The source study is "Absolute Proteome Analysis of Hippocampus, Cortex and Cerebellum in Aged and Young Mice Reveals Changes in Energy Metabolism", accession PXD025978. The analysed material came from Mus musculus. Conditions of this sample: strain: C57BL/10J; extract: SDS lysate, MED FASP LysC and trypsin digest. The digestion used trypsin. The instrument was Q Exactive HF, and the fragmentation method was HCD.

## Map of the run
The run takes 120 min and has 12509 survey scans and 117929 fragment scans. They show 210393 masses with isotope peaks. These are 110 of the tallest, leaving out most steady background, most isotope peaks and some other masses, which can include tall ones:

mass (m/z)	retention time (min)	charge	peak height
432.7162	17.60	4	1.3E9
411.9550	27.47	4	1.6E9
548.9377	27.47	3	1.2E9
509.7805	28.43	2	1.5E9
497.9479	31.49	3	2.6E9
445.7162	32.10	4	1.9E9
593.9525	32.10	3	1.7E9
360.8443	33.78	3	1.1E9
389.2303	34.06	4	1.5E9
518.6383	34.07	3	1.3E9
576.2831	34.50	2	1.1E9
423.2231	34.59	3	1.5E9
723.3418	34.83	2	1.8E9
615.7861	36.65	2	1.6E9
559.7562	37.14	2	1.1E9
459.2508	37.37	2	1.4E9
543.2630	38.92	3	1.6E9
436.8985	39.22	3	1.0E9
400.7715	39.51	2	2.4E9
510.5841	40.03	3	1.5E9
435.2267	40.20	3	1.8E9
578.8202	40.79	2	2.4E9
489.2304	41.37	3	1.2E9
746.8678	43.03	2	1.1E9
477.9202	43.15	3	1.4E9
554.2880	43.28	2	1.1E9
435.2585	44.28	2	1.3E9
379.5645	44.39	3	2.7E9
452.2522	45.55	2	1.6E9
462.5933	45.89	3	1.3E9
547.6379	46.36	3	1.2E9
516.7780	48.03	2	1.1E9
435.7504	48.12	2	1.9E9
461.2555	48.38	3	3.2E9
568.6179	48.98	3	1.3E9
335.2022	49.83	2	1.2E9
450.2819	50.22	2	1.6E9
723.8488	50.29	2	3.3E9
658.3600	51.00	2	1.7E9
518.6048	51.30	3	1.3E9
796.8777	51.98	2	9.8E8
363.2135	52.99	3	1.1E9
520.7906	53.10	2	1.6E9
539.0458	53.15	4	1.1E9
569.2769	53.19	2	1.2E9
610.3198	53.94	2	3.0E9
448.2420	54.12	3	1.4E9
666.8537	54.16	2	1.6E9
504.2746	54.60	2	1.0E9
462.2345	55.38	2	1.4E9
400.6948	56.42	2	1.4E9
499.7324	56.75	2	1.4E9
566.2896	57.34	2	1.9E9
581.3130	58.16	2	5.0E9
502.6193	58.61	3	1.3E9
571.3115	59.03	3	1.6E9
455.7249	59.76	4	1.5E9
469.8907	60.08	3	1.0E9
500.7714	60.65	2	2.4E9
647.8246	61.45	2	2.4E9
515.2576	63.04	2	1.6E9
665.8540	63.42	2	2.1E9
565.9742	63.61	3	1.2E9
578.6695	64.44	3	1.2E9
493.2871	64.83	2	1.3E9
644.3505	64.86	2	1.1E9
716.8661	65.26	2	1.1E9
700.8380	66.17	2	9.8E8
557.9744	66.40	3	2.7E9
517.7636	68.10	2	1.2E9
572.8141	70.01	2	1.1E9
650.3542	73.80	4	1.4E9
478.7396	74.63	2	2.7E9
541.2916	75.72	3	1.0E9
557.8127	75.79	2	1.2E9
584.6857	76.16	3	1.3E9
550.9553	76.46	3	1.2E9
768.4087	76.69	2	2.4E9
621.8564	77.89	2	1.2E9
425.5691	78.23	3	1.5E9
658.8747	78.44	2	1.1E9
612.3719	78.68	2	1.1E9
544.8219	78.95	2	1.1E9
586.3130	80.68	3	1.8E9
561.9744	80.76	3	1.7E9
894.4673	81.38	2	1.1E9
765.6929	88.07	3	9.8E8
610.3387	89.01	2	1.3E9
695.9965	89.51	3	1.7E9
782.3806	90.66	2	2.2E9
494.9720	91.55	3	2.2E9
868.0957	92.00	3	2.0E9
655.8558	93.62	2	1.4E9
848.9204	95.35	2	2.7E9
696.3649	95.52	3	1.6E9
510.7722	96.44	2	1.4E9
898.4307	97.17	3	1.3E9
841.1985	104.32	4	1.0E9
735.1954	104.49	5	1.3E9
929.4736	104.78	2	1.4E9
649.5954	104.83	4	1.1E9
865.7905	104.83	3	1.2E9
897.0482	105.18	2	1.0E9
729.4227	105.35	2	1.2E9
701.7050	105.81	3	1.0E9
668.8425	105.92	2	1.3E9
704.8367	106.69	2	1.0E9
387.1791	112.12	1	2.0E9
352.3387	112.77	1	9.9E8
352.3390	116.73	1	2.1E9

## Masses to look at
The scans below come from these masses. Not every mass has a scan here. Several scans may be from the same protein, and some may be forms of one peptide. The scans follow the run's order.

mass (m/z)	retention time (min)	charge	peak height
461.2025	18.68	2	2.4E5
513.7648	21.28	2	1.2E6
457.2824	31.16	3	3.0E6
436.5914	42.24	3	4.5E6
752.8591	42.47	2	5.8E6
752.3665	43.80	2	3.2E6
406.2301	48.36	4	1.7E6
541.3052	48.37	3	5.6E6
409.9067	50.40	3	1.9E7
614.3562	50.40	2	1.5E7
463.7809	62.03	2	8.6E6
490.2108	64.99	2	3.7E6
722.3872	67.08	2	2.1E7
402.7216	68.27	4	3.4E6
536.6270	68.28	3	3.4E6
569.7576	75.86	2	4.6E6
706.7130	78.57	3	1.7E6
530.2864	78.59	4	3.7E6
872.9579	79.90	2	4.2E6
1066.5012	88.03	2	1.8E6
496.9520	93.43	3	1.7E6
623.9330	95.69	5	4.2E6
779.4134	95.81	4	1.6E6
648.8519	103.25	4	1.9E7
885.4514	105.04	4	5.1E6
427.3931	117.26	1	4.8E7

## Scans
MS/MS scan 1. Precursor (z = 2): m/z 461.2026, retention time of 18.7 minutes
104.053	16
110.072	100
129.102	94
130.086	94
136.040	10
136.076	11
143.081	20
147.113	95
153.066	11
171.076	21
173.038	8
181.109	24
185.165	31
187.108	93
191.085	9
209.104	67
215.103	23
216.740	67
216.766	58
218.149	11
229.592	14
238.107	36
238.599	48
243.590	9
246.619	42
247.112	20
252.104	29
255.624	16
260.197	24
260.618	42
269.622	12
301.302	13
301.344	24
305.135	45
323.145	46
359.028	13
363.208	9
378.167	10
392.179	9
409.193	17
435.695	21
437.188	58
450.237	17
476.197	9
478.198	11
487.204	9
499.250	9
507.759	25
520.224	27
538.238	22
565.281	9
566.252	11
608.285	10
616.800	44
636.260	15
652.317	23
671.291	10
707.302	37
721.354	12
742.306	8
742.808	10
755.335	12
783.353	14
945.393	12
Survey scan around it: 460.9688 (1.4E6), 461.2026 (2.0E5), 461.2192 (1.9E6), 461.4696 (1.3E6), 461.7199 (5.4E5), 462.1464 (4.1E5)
Assigned peaks: 147.113 y1 +K, 218.149 y2 +A, 636.260 y6, 707.302 y7 +A, 215.103 b2 +DV, 129.102 y1-H2O, 130.086 y1-NH3, 187.108 a2
Best hit: DVAGCEEAK
Confidence: fairly high
Protein: Mitochondrial inner membrane m-AAA protease component AFG3L2 (Afg3l2, Q8JZQ2) (or a close relative)
Probable co-eluting peptide: HANNTASMHRAAESCIK, charge 4, m/z 460.97; its peaks: 209.104 b2, 260.197 y2, 323.145 b3, 363.208 y3, 437.188 b4, 450.237 y4, 538.238 b5, 721.354 y7

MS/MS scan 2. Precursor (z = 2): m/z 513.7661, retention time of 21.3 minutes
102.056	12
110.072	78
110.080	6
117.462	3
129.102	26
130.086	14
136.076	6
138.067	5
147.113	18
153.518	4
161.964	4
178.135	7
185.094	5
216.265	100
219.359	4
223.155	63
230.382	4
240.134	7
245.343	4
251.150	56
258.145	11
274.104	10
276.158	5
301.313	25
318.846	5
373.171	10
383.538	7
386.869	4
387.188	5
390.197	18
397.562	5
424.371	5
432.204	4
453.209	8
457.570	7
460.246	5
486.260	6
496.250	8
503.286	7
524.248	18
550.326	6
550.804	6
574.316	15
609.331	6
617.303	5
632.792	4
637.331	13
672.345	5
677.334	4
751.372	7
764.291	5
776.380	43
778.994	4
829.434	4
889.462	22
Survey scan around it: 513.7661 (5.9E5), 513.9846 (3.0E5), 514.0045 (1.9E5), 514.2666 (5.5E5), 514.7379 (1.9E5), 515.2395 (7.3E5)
Assigned peaks: 147.113 y1 +K, 276.158 y2 +E, 390.197 y3 +N, 503.286 y4 +I, 574.316 y5 +A, 776.380 y7 +SD, 889.462 y8 +L, 251.150 b2 +HL, 453.209 b4 +SD, 524.248 b5 +A, 637.331 b6 +I, 751.372 b7 +N, 129.102 y1-H2O, 130.086 y1-NH3, 258.145 y2-H2O, 373.171 y3-NH3, 486.260 y4-NH3, 432.204 b8-NH3(2+), 223.155 a2, 496.250 a5, 609.331 a6, 274.104 int SDA, 387.188 int LSDA, 102.056 immonium E, 110.072 immonium H
Best hit: HLSDAINEK
Confidence: high
Protein: Mitochondrial inner membrane m-AAA protease component AFG3L2 (Afg3l2, Q8JZQ2)

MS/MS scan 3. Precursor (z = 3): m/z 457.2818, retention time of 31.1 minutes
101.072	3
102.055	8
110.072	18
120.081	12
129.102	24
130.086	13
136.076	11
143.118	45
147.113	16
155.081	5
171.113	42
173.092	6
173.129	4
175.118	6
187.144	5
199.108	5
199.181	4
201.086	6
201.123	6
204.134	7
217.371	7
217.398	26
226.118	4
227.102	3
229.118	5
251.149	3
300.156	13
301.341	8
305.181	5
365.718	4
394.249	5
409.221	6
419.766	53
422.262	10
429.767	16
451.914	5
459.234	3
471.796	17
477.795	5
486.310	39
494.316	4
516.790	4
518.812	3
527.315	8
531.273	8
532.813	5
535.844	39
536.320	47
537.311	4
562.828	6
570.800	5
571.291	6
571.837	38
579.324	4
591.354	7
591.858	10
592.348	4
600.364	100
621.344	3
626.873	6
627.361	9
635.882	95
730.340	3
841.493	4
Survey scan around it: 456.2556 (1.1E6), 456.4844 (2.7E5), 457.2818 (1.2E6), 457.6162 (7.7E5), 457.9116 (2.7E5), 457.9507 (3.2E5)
Assigned peaks: 147.113 y1 +K, 394.249 y7(2+), 429.767 y8(2+) +A, 486.310 y9(2+) +L, 535.844 y10(2+) +V, 600.364 y11(2+) +E, 635.882 y12(2+) +A, 171.113 b2 +VA, 300.156 b3 +E, 129.102 y1-H2O, 130.086 y1-NH3, 841.493 y8-NH3, 477.795 y9-NH3(2+), 591.354 y11-H2O(2+), 626.873 y12-H2O(2+), 143.118 a2, 173.092 int AE-CO, 201.086 int AE, 201.123 int EV-CO, 229.118 int EV, 102.055 immonium E
Best hit: VAEVLASGRAIRK
Confidence: high
Protein: Apoptosis-inducing factor 3 (Aifm3, Q3TY86)

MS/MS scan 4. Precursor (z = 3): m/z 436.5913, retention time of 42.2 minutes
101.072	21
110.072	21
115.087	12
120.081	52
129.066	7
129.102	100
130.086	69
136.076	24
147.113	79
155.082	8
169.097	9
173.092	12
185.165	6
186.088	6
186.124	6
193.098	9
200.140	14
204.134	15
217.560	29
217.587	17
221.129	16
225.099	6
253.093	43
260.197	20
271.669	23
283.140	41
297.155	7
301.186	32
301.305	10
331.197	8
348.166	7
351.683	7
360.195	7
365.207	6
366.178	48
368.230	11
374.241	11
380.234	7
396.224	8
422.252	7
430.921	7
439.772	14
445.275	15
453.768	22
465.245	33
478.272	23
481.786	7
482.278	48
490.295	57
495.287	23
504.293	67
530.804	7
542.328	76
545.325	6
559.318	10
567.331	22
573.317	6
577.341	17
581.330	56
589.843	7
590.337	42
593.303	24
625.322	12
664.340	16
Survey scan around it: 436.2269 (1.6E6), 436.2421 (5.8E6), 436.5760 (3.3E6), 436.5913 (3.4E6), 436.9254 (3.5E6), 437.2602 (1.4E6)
Assigned peaks: 147.113 y1 +K, 204.134 y2 +G, 301.186 y3 +P, 380.234 b6(2+), 453.768 b7(2+) +F, 504.293 b8(2+) +T, 581.330 b10(2+) +PG, 129.102 y1-H2O, 130.086 y1-NH3, 186.124 y2-H2O, 567.331 y10-H2O(2+), 495.287 b8-H2O(2+), 120.081 immonium F
Best hit: RFVRVTFTPGK
Confidence: high
Protein: Mitochondrial inner membrane m-AAA protease component AFG3L2 (Afg3l2, Q8JZQ2)

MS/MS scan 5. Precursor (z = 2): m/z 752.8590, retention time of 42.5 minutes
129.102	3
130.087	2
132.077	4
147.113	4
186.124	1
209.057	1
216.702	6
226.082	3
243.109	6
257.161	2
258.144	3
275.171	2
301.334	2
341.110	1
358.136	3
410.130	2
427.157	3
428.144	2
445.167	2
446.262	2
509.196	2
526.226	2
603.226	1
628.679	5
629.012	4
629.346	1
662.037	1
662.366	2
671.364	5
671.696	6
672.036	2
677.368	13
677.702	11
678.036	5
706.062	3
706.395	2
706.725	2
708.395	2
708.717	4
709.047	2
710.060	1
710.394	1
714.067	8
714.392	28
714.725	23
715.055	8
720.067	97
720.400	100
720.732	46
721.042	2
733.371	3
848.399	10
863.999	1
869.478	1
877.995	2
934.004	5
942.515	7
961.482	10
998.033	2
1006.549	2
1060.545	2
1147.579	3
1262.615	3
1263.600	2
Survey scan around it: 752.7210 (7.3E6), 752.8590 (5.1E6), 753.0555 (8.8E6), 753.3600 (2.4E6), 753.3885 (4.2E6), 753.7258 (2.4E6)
Assigned peaks: 147.113 y1 +K, 446.262 y4 +AEV, 733.371 y7 +GTE, 848.399 y8 +N[Deamidated], 961.482 y9 +I, 1060.545 y10 +V, 1147.579 y11 +S, 1262.615 y12 +D, 243.109 b2 +NQ, 358.136 b3 +D, 445.167 b4 +S, 129.102 y1-H2O, 130.087 y1-NH3, 226.082 b2-NH3, 341.110 b3-NH3, 427.157 b4-H2O, 428.144 b4-NH3, 526.226 b5-H2O
Best hit: NQDSVIN[Deamidated]GTEAEVK
Confidence: fairly high
Protein: Striatin (Strn, O55106)

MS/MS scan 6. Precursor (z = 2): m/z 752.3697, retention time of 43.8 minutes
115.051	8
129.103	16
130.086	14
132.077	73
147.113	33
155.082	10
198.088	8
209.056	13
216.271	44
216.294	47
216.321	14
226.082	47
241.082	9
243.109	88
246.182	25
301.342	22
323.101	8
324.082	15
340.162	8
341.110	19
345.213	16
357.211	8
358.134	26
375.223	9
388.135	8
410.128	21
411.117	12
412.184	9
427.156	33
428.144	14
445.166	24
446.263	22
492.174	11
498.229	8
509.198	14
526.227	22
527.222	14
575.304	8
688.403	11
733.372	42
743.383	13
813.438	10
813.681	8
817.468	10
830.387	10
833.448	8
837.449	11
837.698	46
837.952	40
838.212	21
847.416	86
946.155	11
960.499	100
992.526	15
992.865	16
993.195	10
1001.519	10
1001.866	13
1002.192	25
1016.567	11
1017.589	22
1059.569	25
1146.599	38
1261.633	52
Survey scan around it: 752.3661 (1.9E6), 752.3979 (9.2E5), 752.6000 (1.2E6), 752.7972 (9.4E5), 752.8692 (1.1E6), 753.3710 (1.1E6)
Compared with scan 5, the neutral mass is about 0.98 Da lighter. Shared peaks include that scan's b2, b3, b4, y1, y4 and y7. Shifted by that mass: scan 5's y8 to 847.416, y9 to 960.499, y10 to 1059.569, y11 to 1146.599, y12 to 1261.633.
Assigned peaks: 147.113 y1 +K, 246.182 y2 +V, 375.223 y3 +E, 446.263 y4 +A, 575.304 y5 +E, 733.372 y7 +GT, 847.416 y8 +N, 960.499 y9 +I, 1059.569 y10 +V, 1146.599 y11 +S, 1261.633 y12 +D, 243.109 b2 +NQ, 358.134 b3 +D, 445.166 b4 +S, 129.103 y1-H2O, 130.086 y1-NH3, 357.211 y3-H2O, 830.387 y8-NH3, 226.082 b2-NH3, 341.110 b3-NH3, 427.156 b4-H2O, 428.144 b4-NH3, 526.227 b5-H2O
Best hit: NQDSVINGTEAEVK
Confidence: high
Protein: Striatin (Strn, O55106)

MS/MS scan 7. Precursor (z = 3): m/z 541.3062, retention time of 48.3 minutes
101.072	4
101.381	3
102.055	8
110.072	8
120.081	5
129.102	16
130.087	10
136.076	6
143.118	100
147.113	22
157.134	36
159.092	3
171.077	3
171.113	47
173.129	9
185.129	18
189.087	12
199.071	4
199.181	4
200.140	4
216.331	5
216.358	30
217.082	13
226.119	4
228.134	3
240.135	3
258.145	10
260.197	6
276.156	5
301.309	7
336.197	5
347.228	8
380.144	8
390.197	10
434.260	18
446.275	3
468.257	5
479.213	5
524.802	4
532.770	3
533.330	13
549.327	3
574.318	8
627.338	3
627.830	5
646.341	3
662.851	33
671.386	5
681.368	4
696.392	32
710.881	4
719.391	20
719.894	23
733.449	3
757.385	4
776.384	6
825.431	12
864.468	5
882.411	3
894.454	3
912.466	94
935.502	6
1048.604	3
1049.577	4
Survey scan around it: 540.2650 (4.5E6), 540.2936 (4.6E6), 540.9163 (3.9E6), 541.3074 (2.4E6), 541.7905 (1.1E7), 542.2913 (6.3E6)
Relative to scan 2, the neutral mass is about 595.38 Da heavier. Shared peaks include that scan's y1, y2, y3, y5 and y7. Shifted by that mass: that scan's b4 to 1048.604 (b10 here).
Assigned peaks: 147.113 y1 +K, 276.156 y2 +E, 390.197 y3 +N, 574.318 y5 +AI, 776.384 y7 +SD, 627.338 y11(2+), 662.851 y12(2+) +A, 719.391 y13(2+) +I, 185.129 b2 +AL, 733.449 b7, 1048.604 b10 +LSD, 524.802 b10(2+), 129.102 y1-H2O, 130.087 y1-NH3, 258.145 y2-H2O, 710.881 y13-NH3(2+), 157.134 a2, 102.055 immonium E, 110.072 immonium H, 719.894 y13(2+) isotope
Best hit: ALIAARHLSDAINEK
Confidence: high
Protein: Mitochondrial inner membrane m-AAA protease component AFG3L2 (Afg3l2, Q8JZQ2)

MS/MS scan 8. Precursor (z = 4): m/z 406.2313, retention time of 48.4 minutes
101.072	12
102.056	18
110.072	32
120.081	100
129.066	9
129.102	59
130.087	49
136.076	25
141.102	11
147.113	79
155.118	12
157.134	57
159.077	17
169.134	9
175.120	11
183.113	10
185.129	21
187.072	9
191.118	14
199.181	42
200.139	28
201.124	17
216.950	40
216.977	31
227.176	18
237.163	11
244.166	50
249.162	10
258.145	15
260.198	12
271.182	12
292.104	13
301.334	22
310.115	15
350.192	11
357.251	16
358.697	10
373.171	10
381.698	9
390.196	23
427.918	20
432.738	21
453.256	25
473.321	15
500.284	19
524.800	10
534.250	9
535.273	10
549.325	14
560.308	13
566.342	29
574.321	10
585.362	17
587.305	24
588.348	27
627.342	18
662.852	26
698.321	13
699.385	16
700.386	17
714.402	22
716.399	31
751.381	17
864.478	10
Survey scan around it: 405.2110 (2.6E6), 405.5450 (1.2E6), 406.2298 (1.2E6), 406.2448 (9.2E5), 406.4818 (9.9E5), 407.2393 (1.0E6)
The same neutral mass as scan 7, at another charge and at about the same time. The peaks in common include that scan's b2, b10(2+), y1, y3, y5, y11(2+) and y12(2+).
Assigned peaks: 147.113 y1 +K, 390.196 y3 +NE, 574.321 y5 +AI, 627.342 y11(2+), 662.852 y12(2+) +A, 185.129 b2 +AL, 524.800 b10(2+), 129.102 y1-H2O, 130.087 y1-NH3, 258.145 y2-H2O, 373.171 y3-NH3, 157.134 a2, 102.056 immonium E, 110.072 immonium H
Best hit: ALIAARHLSDAINEK
Confidence: high
Protein: Mitochondrial inner membrane m-AAA protease component AFG3L2 (Afg3l2, Q8JZQ2)

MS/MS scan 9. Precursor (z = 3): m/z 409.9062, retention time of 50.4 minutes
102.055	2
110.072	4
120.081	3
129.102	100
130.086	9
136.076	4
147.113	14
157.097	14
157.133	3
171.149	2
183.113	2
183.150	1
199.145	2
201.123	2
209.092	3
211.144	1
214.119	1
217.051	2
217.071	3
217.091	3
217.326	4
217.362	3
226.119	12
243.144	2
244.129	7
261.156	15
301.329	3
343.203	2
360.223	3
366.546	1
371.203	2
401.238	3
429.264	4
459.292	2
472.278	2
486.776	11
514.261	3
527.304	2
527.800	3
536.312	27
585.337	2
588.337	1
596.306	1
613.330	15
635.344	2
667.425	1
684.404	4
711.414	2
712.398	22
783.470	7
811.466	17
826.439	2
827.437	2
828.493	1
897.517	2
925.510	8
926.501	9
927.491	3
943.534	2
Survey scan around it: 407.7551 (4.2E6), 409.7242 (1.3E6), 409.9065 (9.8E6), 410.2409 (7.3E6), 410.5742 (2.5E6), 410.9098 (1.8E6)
Assigned peaks: 147.113 y1 +K, 261.156 y2 +N, 360.223 y3 +V, 459.292 y4 +V, 588.337 y5 +E, 429.264 y7(2+) +RL, 486.776 y8(2+) +D, 536.312 y9(2+) +V, 157.097 b2 +GV, 130.086 y1-NH3, 243.144 y2-H2O, 244.129 y2-NH3, 527.800 y9-NH3(2+), 129.102 a2, 171.149 int VV-CO, 199.145 int VV, 214.119 int VN, 371.203 int VDR, 514.261 int DRLE, 102.055 immonium E
Best hit: GVVDRLEVVNK
Confidence: high
Protein: Mitochondrial inner membrane m-AAA protease component AFG3L2 (Afg3l2, Q8JZQ2)

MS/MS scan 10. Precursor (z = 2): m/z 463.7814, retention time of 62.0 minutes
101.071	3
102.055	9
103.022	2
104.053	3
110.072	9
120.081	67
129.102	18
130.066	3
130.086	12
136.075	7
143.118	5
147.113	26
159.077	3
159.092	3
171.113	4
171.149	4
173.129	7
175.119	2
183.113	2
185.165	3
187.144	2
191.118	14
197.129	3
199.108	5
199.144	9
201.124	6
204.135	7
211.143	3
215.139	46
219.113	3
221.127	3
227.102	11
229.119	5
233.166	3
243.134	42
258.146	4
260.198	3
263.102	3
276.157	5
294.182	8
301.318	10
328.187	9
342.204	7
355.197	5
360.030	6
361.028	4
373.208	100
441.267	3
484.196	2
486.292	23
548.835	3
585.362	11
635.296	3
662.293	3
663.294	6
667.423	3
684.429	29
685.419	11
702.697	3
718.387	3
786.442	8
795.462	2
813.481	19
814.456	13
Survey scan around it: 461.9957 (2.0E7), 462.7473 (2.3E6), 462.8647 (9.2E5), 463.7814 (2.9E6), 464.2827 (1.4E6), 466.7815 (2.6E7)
Assigned peaks: 147.113 y1 +K, 276.157 y2 +E, 373.208 y3 +P, 486.292 y4 +L, 585.362 y5 +V, 684.429 y6 +V, 243.134 b2 +IE, 342.204 b3 +V, 441.267 b4 +V, 129.102 y1-H2O, 130.086 y1-NH3, 258.146 y2-H2O, 355.197 y3-H2O, 795.462 y7-H2O, 215.139 a2, 171.149 int VV-CO, 199.108 int PE-CO, 199.144 int VV, 201.124 int EV-CO, 211.143 int LP, 227.102 int PE, 229.119 int EV, 328.187 int EVV, 102.055 immonium E
Best hit: IEVVLPEK
Confidence: high
Protein: Apoptosis-inducing factor 3 (Aifm3, Q3TY86)

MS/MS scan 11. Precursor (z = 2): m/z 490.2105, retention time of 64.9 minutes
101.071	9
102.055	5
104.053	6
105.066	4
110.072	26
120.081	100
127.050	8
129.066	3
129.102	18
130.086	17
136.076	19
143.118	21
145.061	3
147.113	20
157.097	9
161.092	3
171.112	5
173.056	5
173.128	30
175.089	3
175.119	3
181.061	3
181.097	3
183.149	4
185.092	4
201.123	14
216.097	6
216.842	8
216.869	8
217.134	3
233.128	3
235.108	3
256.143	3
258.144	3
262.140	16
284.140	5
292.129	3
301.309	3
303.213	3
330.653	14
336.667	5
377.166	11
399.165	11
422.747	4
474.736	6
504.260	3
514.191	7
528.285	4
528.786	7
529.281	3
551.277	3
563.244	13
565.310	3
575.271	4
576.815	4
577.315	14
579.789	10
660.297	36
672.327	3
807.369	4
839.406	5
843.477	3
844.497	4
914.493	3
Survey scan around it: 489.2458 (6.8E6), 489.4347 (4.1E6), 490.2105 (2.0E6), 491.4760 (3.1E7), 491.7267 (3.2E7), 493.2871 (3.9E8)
Assigned peaks: 147.113 y1 +K, 262.140 y2 +D, 377.166 y3 +D, 563.244 y4 +W, 660.297 y5 +P, 330.653 y5(2+), 807.369 y6 +F, 173.056 b2 +GD, 129.102 y1-H2O, 130.086 y1-NH3, 399.165 b4-H2O, 145.061 a2, 292.129 a3, 256.143 int PW-CO, 284.140 int PW, 514.191 int PWDD, 120.081 immonium F
Best hit: GDFPWDDK
Confidence: high
Protein: Mitochondrial inner membrane m-AAA protease component AFG3L2 (Afg3l2, Q8JZQ2)

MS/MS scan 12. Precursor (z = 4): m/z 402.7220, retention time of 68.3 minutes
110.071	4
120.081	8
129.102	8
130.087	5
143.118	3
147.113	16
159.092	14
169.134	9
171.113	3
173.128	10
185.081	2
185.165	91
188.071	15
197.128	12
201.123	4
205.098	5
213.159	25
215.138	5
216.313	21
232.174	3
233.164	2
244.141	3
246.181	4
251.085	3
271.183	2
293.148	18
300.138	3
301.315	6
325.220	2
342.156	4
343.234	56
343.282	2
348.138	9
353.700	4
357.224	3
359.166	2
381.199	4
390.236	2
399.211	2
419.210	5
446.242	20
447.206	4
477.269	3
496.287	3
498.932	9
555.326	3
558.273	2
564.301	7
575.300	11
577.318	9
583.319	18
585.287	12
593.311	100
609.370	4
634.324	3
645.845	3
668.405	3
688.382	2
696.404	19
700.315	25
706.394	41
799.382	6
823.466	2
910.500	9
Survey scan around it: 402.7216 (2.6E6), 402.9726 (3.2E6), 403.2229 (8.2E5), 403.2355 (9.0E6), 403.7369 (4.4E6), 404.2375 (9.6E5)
Assigned peaks: 205.098 y1 +W, 342.156 y2 +H, 585.287 y4 +SR, 293.148 y4(2+), 700.315 y5 +D, 799.382 y6 +V, 498.932 y12(3+), 201.123 b2 +LS, 696.404 b6, 173.128 a2, 668.405 a6, 110.071 immonium H, 159.092 immonium W
Best hit: LSLRPELVDSRHW
Confidence: high
Protein: Solute carrier family 25 member 44 (Slc25a44, Q8BGF9)

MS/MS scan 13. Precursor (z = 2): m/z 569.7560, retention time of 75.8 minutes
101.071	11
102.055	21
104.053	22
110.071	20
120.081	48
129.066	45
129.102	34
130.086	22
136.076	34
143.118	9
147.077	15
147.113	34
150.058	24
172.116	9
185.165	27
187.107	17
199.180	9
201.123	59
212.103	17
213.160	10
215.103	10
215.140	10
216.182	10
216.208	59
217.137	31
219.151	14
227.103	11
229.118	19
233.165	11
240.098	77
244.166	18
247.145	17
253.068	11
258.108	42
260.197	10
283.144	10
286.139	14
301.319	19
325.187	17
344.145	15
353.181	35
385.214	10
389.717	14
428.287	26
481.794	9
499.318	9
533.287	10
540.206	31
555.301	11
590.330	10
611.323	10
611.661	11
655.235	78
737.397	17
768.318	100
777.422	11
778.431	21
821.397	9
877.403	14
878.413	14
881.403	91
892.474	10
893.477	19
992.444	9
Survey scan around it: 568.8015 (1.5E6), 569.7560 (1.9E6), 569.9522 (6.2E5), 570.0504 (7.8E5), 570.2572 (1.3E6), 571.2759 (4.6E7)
Assigned peaks: 150.058 y1 +M, 253.068 y2 +C, 540.206 y4 +RM, 655.235 y5 +D, 768.318 y6 +L, 881.403 y7 +L, 258.108 b2 +EQ, 992.444 y8-NH3, 240.098 b2-H2O, 353.181 b3-H2O, 737.397 b6-H2O, 102.055 a1, 101.071 immonium Q, 104.053 immonium M
Best hit: EQLLDRMCM
Confidence: high
Protein: Mitochondrial inner membrane m-AAA protease component AFG3L2 (Afg3l2, Q8JZQ2)

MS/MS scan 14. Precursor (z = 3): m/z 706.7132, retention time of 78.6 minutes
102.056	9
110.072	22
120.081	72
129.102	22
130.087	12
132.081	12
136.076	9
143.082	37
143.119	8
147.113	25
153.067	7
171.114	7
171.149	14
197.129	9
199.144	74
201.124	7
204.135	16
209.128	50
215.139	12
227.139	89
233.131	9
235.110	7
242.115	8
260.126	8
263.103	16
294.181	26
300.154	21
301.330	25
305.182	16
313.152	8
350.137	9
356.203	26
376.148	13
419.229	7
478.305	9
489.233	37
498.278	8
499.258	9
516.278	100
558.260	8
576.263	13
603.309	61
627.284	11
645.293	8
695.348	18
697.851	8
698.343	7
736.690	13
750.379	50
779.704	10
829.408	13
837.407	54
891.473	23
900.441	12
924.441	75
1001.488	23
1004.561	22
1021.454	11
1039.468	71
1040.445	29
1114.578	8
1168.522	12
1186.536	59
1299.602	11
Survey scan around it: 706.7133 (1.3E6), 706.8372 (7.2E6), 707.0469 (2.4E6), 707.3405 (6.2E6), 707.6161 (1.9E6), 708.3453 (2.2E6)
Assigned peaks: 147.113 y1 +K, 829.408 y7, 900.441 y8 +A, 1001.488 y9 +T, 1114.578 y10 +I, 695.348 b6, 891.473 b8 +PV, 1004.561 b9 +L, 129.102 y1-H2O, 130.087 y1-NH3, 102.056 immonium E, 110.072 immonium H, 120.081 immonium F
Best hit: AFHPIEPVLITASEDHTLK
Confidence: fairly high
Protein: Striatin (Strn, O55106)

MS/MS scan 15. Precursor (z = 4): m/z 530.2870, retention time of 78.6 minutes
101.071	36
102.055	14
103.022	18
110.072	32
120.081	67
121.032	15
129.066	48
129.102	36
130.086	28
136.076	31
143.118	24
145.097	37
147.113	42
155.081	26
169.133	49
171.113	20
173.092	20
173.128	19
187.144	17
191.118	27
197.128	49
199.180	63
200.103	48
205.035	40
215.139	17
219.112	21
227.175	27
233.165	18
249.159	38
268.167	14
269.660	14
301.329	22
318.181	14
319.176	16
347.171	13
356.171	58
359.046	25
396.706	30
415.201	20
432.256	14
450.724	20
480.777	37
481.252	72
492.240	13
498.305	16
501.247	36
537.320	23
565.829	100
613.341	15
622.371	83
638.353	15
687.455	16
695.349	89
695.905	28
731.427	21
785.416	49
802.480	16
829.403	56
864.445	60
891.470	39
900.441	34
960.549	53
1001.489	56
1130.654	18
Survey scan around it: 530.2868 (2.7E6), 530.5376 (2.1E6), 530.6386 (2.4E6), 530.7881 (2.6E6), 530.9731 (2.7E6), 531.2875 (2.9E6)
Same neutral mass as scan 14, at another charge and at about the same time. Recurring here: that scan's b6, b8, y1, y7, y8 and y9.
Assigned peaks: 147.113 y1 +K, 498.305 y4 +HTL, 829.403 y7 +SED, 415.201 y7(2+), 900.441 y8 +A, 450.724 y8(2+), 1001.489 y9 +T, 501.247 y9(2+), 219.112 b2 +AF, 356.171 b3 +H, 695.349 b6 +PIE, 396.706 b7(2+) +P, 891.470 b8 +V, 129.102 y1-H2O, 130.086 y1-NH3, 492.240 y9-H2O(2+), 191.118 a2, 102.055 immonium E, 110.072 immonium H, 120.081 immonium F
Best hit: AFHPIEPVLITASEDHTLK
Confidence: high
Protein: Striatin (Strn, O55106)

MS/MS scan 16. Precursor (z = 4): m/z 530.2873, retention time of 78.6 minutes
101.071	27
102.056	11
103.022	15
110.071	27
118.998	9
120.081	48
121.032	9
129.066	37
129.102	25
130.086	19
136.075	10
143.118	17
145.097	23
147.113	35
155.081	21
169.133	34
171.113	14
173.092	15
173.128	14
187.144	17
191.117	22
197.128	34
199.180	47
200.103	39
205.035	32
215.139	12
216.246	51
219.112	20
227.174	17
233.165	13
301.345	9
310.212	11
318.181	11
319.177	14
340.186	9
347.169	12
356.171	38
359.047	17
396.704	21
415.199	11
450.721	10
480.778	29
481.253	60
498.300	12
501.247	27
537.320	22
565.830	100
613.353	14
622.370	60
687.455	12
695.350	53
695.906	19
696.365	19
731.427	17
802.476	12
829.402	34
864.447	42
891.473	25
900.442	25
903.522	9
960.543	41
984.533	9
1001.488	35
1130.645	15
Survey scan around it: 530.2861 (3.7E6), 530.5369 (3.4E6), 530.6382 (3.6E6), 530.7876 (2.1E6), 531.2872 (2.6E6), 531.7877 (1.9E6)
Same precursor as scan 15 and at about the same time. Shared peaks include that scan's b8, y1, y4, y7, y8, y8(2+), y9 and y9(2+).
Assigned peaks: 147.113 y1 +K, 498.300 y4 +HTL, 829.402 y7 +SED, 900.442 y8 +A, 450.721 y8(2+), 1001.488 y9 +T, 501.247 y9(2+), 219.112 b2 +AF, 356.171 b3 +H, 695.350 b6 +PIE, 396.704 b7(2+) +P, 891.473 b8 +V, 129.102 y1-H2O, 130.086 y1-NH3, 191.117 a2, 310.212 int PVL, 340.186 int PIE, 102.056 immonium E, 110.071 immonium H, 120.081 immonium F
Best hit: AFHPIEPVLITASEDHTLK
Confidence: high
Protein: Striatin (Strn, O55106)

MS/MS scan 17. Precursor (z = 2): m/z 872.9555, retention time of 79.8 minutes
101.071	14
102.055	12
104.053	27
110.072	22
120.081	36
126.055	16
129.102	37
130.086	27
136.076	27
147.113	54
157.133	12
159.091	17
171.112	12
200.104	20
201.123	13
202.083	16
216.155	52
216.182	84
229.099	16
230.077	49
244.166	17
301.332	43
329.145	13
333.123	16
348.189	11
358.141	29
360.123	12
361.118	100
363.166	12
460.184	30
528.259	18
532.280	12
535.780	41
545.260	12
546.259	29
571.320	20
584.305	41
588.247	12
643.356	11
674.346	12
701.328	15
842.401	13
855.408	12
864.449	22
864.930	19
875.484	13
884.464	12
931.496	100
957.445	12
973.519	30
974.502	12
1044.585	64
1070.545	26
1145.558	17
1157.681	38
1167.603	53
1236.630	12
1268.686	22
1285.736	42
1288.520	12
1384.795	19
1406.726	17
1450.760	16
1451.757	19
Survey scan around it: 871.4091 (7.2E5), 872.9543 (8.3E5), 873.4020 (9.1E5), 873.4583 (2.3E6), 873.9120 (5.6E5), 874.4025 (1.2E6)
Assigned peaks: 147.113 y1 +K, 931.496 y8, 1044.585 y9 +L, 1157.681 y10 +L, 1285.736 y11 +Q, 643.356 y11(2+), 1384.795 y12 +V, 230.077 b2 +ND, 361.118 b3 +M, 460.184 b4 +V, 588.247 b5 +Q, 701.328 b6 +L, 129.102 y1-H2O, 130.086 y1-NH3, 1268.686 y11-NH3, 1451.757 b13-H2O, 202.083 a2, 333.123 a3, 864.449 prec-NH3(2+), 171.112 int LG, 101.071 immonium Q, 102.055 immonium E, 104.053 immonium M, 120.081 immonium F
Best hit: NDMVQLLGPRPFTEK
Confidence: high
Protein: Mitochondrial inner membrane m-AAA protease component AFG3L2 (Afg3l2, Q8JZQ2)

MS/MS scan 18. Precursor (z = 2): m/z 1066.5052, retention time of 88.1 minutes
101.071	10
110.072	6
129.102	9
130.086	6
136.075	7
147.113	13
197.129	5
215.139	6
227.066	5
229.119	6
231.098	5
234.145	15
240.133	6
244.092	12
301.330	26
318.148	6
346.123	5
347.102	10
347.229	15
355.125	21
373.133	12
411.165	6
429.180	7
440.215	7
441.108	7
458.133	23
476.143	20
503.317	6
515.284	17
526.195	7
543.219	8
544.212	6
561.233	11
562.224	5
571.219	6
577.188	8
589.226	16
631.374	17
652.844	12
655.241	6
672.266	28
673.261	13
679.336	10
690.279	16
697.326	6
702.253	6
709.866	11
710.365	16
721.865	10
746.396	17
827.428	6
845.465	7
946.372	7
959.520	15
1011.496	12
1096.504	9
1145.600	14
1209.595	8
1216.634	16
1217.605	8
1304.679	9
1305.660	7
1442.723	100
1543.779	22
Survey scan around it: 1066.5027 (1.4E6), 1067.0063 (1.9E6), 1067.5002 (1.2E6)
Assigned peaks: 147.113 y1 +K, 234.145 y2 +S, 347.229 y3 +I, 503.317 y5 +GV, 631.374 y6 +Q, 746.396 y7 +D, 845.465 y8 +V, 959.520 y9 +N, 1145.600 y10 +W, 1216.634 y11 +A, 1442.723 y13 +PE, 721.865 y13(2+), 1543.779 y14 +T, 373.133 b3 +EDQ, 476.143 b4 +C, 589.226 b5 +L, 690.279 b6 +T, 129.102 y1-H2O, 130.086 y1-NH3, 227.066 b2-H2O, 355.125 b3-H2O, 458.133 b4-H2O, 571.219 b5-H2O, 672.266 b6-H2O, 561.233 a5, 197.129 int LT-H2O, 215.139 int LT, 244.092 int DQ, 318.148 int CLT, 347.102 int DQC, 697.326 int PEAWNV, 101.071 immonium Q
Best hit: EDQCLTPEAWNVDQGVISK
Confidence: high
Protein: Striatin (Strn, O55106)

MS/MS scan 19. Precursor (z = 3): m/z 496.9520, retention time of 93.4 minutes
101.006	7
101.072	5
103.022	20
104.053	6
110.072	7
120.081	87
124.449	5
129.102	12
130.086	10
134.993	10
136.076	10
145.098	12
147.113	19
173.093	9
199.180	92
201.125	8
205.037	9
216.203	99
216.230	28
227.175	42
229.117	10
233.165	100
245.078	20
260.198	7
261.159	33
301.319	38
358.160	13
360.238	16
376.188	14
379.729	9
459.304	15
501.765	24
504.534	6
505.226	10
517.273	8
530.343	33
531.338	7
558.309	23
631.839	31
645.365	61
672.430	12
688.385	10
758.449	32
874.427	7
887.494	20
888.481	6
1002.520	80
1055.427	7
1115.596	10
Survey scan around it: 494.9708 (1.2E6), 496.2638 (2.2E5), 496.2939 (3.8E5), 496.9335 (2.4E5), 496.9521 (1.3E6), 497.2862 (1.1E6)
Assigned peaks: 147.113 y1 +K, 360.238 y3 +GR, 459.304 y4 +V, 530.343 y5 +A, 645.365 y6 +D, 758.449 y7 +I, 379.729 y7(2+), 887.494 y8 +E, 1002.520 y9 +D, 501.765 y9(2+), 1115.596 y10 +I, 558.309 y10(2+), 631.839 y11(2+) +F, 688.385 y12(2+) +L, 227.175 b2 +IL, 129.102 y1-H2O, 130.086 y1-NH3, 199.180 a2, 201.125 int ID-CO, 229.117 int ID, 233.165 int LF-CO, 245.078 int DE, 261.159 int LF, 358.160 int IDE, 376.188 int FID, 505.226 int FIDE, 120.081 immonium F
Best hit: ILFIDEIDAVGRK
Confidence: high
Protein: Mitochondrial inner membrane m-AAA protease component AFG3L2 (Afg3l2, Q8JZQ2)

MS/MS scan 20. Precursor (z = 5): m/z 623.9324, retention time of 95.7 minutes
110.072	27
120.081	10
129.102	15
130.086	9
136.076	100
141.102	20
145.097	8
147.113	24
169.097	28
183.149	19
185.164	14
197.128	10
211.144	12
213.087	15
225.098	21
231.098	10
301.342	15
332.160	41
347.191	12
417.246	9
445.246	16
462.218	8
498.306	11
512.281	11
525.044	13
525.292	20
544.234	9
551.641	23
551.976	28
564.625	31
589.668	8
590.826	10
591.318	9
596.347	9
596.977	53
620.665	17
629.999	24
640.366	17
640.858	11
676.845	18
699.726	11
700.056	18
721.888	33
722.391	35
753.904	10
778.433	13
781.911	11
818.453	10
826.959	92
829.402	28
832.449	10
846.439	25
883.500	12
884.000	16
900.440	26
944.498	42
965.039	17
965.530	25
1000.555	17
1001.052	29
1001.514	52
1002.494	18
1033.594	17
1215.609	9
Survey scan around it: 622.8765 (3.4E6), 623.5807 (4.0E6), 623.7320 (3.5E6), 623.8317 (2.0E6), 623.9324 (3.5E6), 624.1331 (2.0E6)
Assigned peaks: 147.113 y1 +K, 498.306 y4 +HTL, 829.402 y7 +SED, 900.440 y8 +A, 225.098 b2 +SH, 1215.609 b11, 676.845 b12(2+) +H, 781.911 b14(2+) +PI, 846.439 b15(2+) +E, 564.625 b15(3+), 596.977 b16(3+) +P, 944.498 b17(2+) +V, 629.999 b17(3+), 129.102 y1-H2O, 130.086 y1-NH3, 110.072 immonium H, 120.081 immonium F
Best hit: SHFDGIRALAFHPIEPVLITASEDHTLK with an M+1 precursor
Confidence: fairly high
Protein: Striatin (Strn, O55106)

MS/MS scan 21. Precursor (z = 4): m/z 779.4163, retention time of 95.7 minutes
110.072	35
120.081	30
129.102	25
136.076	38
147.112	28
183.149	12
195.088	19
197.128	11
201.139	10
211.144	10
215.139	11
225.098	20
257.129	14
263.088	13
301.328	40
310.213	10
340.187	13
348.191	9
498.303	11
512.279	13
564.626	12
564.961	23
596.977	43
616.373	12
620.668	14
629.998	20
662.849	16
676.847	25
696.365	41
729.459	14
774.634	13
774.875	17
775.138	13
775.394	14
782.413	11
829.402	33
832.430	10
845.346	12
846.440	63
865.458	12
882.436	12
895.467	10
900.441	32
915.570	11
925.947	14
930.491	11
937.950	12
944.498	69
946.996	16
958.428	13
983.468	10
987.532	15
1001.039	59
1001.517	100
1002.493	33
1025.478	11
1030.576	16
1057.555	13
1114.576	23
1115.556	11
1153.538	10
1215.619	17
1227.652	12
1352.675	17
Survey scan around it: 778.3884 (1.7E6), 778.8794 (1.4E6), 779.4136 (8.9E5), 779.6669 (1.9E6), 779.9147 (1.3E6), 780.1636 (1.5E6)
Compared with scan 16, this peptide measures about 996.52 Da heavier. The peaks in common include that scan's y1, y4, y7 and y8. Moved by the same mass: scan 16's b2 to 1215.619 (b11 here), b3 to 1352.675 (b12 here).
Assigned peaks: 147.112 y1 +K, 498.303 y4 +HTL, 829.402 y7 +SED, 900.441 y8 +A, 1114.576 y10 +IT, 1227.652 y11 +L, 225.098 b2 +SH, 1215.619 b11, 1352.675 b12 +H, 676.847 b12(2+), 846.440 b15(2+) +PIE, 564.626 b15(3+), 596.977 b16(3+) +P, 944.498 b17(2+) +V, 629.998 b17(3+), 1001.039 b18(2+) +L, 129.102 y1-H2O, 882.436 y8-H2O, 983.468 y9-H2O, 183.149 int PI-CO, 197.128 int PV, 211.144 int PI, 215.139 int IT, 310.213 int PVL, 340.187 int PIE, 110.072 immonium H, 120.081 immonium F, 564.961 b15(3+) isotope
Best hit: SHFDGIRALAFHPIEPVLITASEDHTLK
Confidence: fairly high
Protein: Striatin (Strn, O55106)

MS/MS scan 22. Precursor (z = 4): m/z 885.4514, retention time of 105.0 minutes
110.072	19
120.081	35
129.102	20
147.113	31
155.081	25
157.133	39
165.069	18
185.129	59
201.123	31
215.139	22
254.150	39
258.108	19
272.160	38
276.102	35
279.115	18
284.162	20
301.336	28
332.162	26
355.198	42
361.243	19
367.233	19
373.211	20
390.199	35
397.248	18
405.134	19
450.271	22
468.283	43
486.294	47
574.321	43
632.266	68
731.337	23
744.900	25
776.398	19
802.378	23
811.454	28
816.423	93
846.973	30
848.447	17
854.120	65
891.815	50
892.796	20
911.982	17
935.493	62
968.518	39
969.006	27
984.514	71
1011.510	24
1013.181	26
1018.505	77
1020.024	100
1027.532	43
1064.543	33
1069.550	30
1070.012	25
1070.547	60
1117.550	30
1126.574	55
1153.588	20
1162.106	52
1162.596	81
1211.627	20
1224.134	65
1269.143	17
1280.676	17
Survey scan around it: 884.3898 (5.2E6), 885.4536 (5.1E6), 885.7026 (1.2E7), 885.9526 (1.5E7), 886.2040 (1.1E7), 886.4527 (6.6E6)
Relative to scan 7, the neutral mass is about 1916.88 Da heavier. Shared peaks include scan 7's y1, y3 and y5.
Assigned peaks: 147.113 y1 +K, 390.199 y3 +NE, 574.321 y5 +AI, 811.454 y15(2+), 846.973 y16(2+) +A, 968.518 y18(2+) +NE, 1020.024 y19(2+) +C, 1069.550 y20(2+) +V, 1126.574 y21(2+) +N, 1162.106 y22(2+) +A, 1211.627 y23(2+) +V, 1269.143 y24(2+) +D, 1018.505 y30(3+), 185.129 b2 +LA, 272.160 b3 +S, 486.294 b5 +LT, 1117.550 b12, 129.102 y1-H2O, 1011.510 y19-NH3(2+), 1153.588 y22-NH3(2+), 254.150 b3-H2O, 367.233 b4-H2O, 468.283 b5-H2O, 984.514 b11-H2O, 157.133 a2, 155.081 int PG, 201.123 int SL, 215.139 int LT, 373.211 int ASLT, 110.072 immonium H, 120.081 immonium F
Best hit: LASLTPGFSGADVANVCNEAALIAARHLSDAINEK
Confidence: fairly high
Protein: Mitochondrial inner membrane m-AAA protease component AFG3L2 (Afg3l2, Q8JZQ2)

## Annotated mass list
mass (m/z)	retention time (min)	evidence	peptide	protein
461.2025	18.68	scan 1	DVAGCEEAK	Afg3l2 (or a close relative)
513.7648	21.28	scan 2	HLSDAINEK	Afg3l2
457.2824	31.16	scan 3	VAEVLASGRAIRK	Aifm3
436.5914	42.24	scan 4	RFVRVTFTPGK	Afg3l2
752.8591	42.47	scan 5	NQDSVIN[Deamidated]GTEAEVK	Strn
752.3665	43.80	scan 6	NQDSVINGTEAEVK	Strn
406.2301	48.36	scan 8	ALIAARHLSDAINEK	Afg3l2
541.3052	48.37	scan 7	ALIAARHLSDAINEK	Afg3l2
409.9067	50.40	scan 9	GVVDRLEVVNK	Afg3l2
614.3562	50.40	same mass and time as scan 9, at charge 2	GVVDRLEVVNK	Afg3l2
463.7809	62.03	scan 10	IEVVLPEK	Aifm3
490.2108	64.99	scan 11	GDFPWDDK	Afg3l2
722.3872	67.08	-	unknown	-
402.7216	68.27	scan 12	LSLRPELVDSRHW	Slc25a44
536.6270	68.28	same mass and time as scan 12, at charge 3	LSLRPELVDSRHW	Slc25a44
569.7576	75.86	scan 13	EQLLDRMCM	Afg3l2
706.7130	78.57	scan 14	AFHPIEPVLITASEDHTLK	Strn
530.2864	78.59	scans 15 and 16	AFHPIEPVLITASEDHTLK	Strn
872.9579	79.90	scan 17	NDMVQLLGPRPFTEK	Afg3l2
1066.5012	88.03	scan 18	EDQCLTPEAWNVDQGVISK	Strn
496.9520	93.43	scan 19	ILFIDEIDAVGRK	Afg3l2
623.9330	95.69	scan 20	SHFDGIRALAFHPIEPVLITASEDHTLK with an M+1 precursor	Strn
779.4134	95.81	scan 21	SHFDGIRALAFHPIEPVLITASEDHTLK	Strn
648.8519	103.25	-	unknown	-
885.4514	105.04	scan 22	LASLTPGFSGADVANVCNEAALIAARHLSDAINEK	Afg3l2
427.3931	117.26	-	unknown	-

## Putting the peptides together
- Scans 1, 2, 4, 7, 8, 9, 11, 13, 17, 19 and 22: 10 peptides of Mitochondrial inner membrane m-AAA protease component AFG3L2 (Afg3l2, Q8JZQ2). These scans cover residues 133-140, 182-203, 308-316, 402-414, 508-542, 618-626 and 738-752 of its 802 residues. 1 of the peptides could also come from a close relative.
- Scans 3 and 10: 2 peptides of Apoptosis-inducing factor 3 (Aifm3, Q3TY86). These scans cover residues 15-22 and 570-582 of its 605 residues.
- Scans 5, 6, 14, 15, 16, 18, 20 and 21: 4 peptides of Striatin (Strn, O55106). These scans cover residues 201-214, 313-331 and 461-488 of its 780 residues.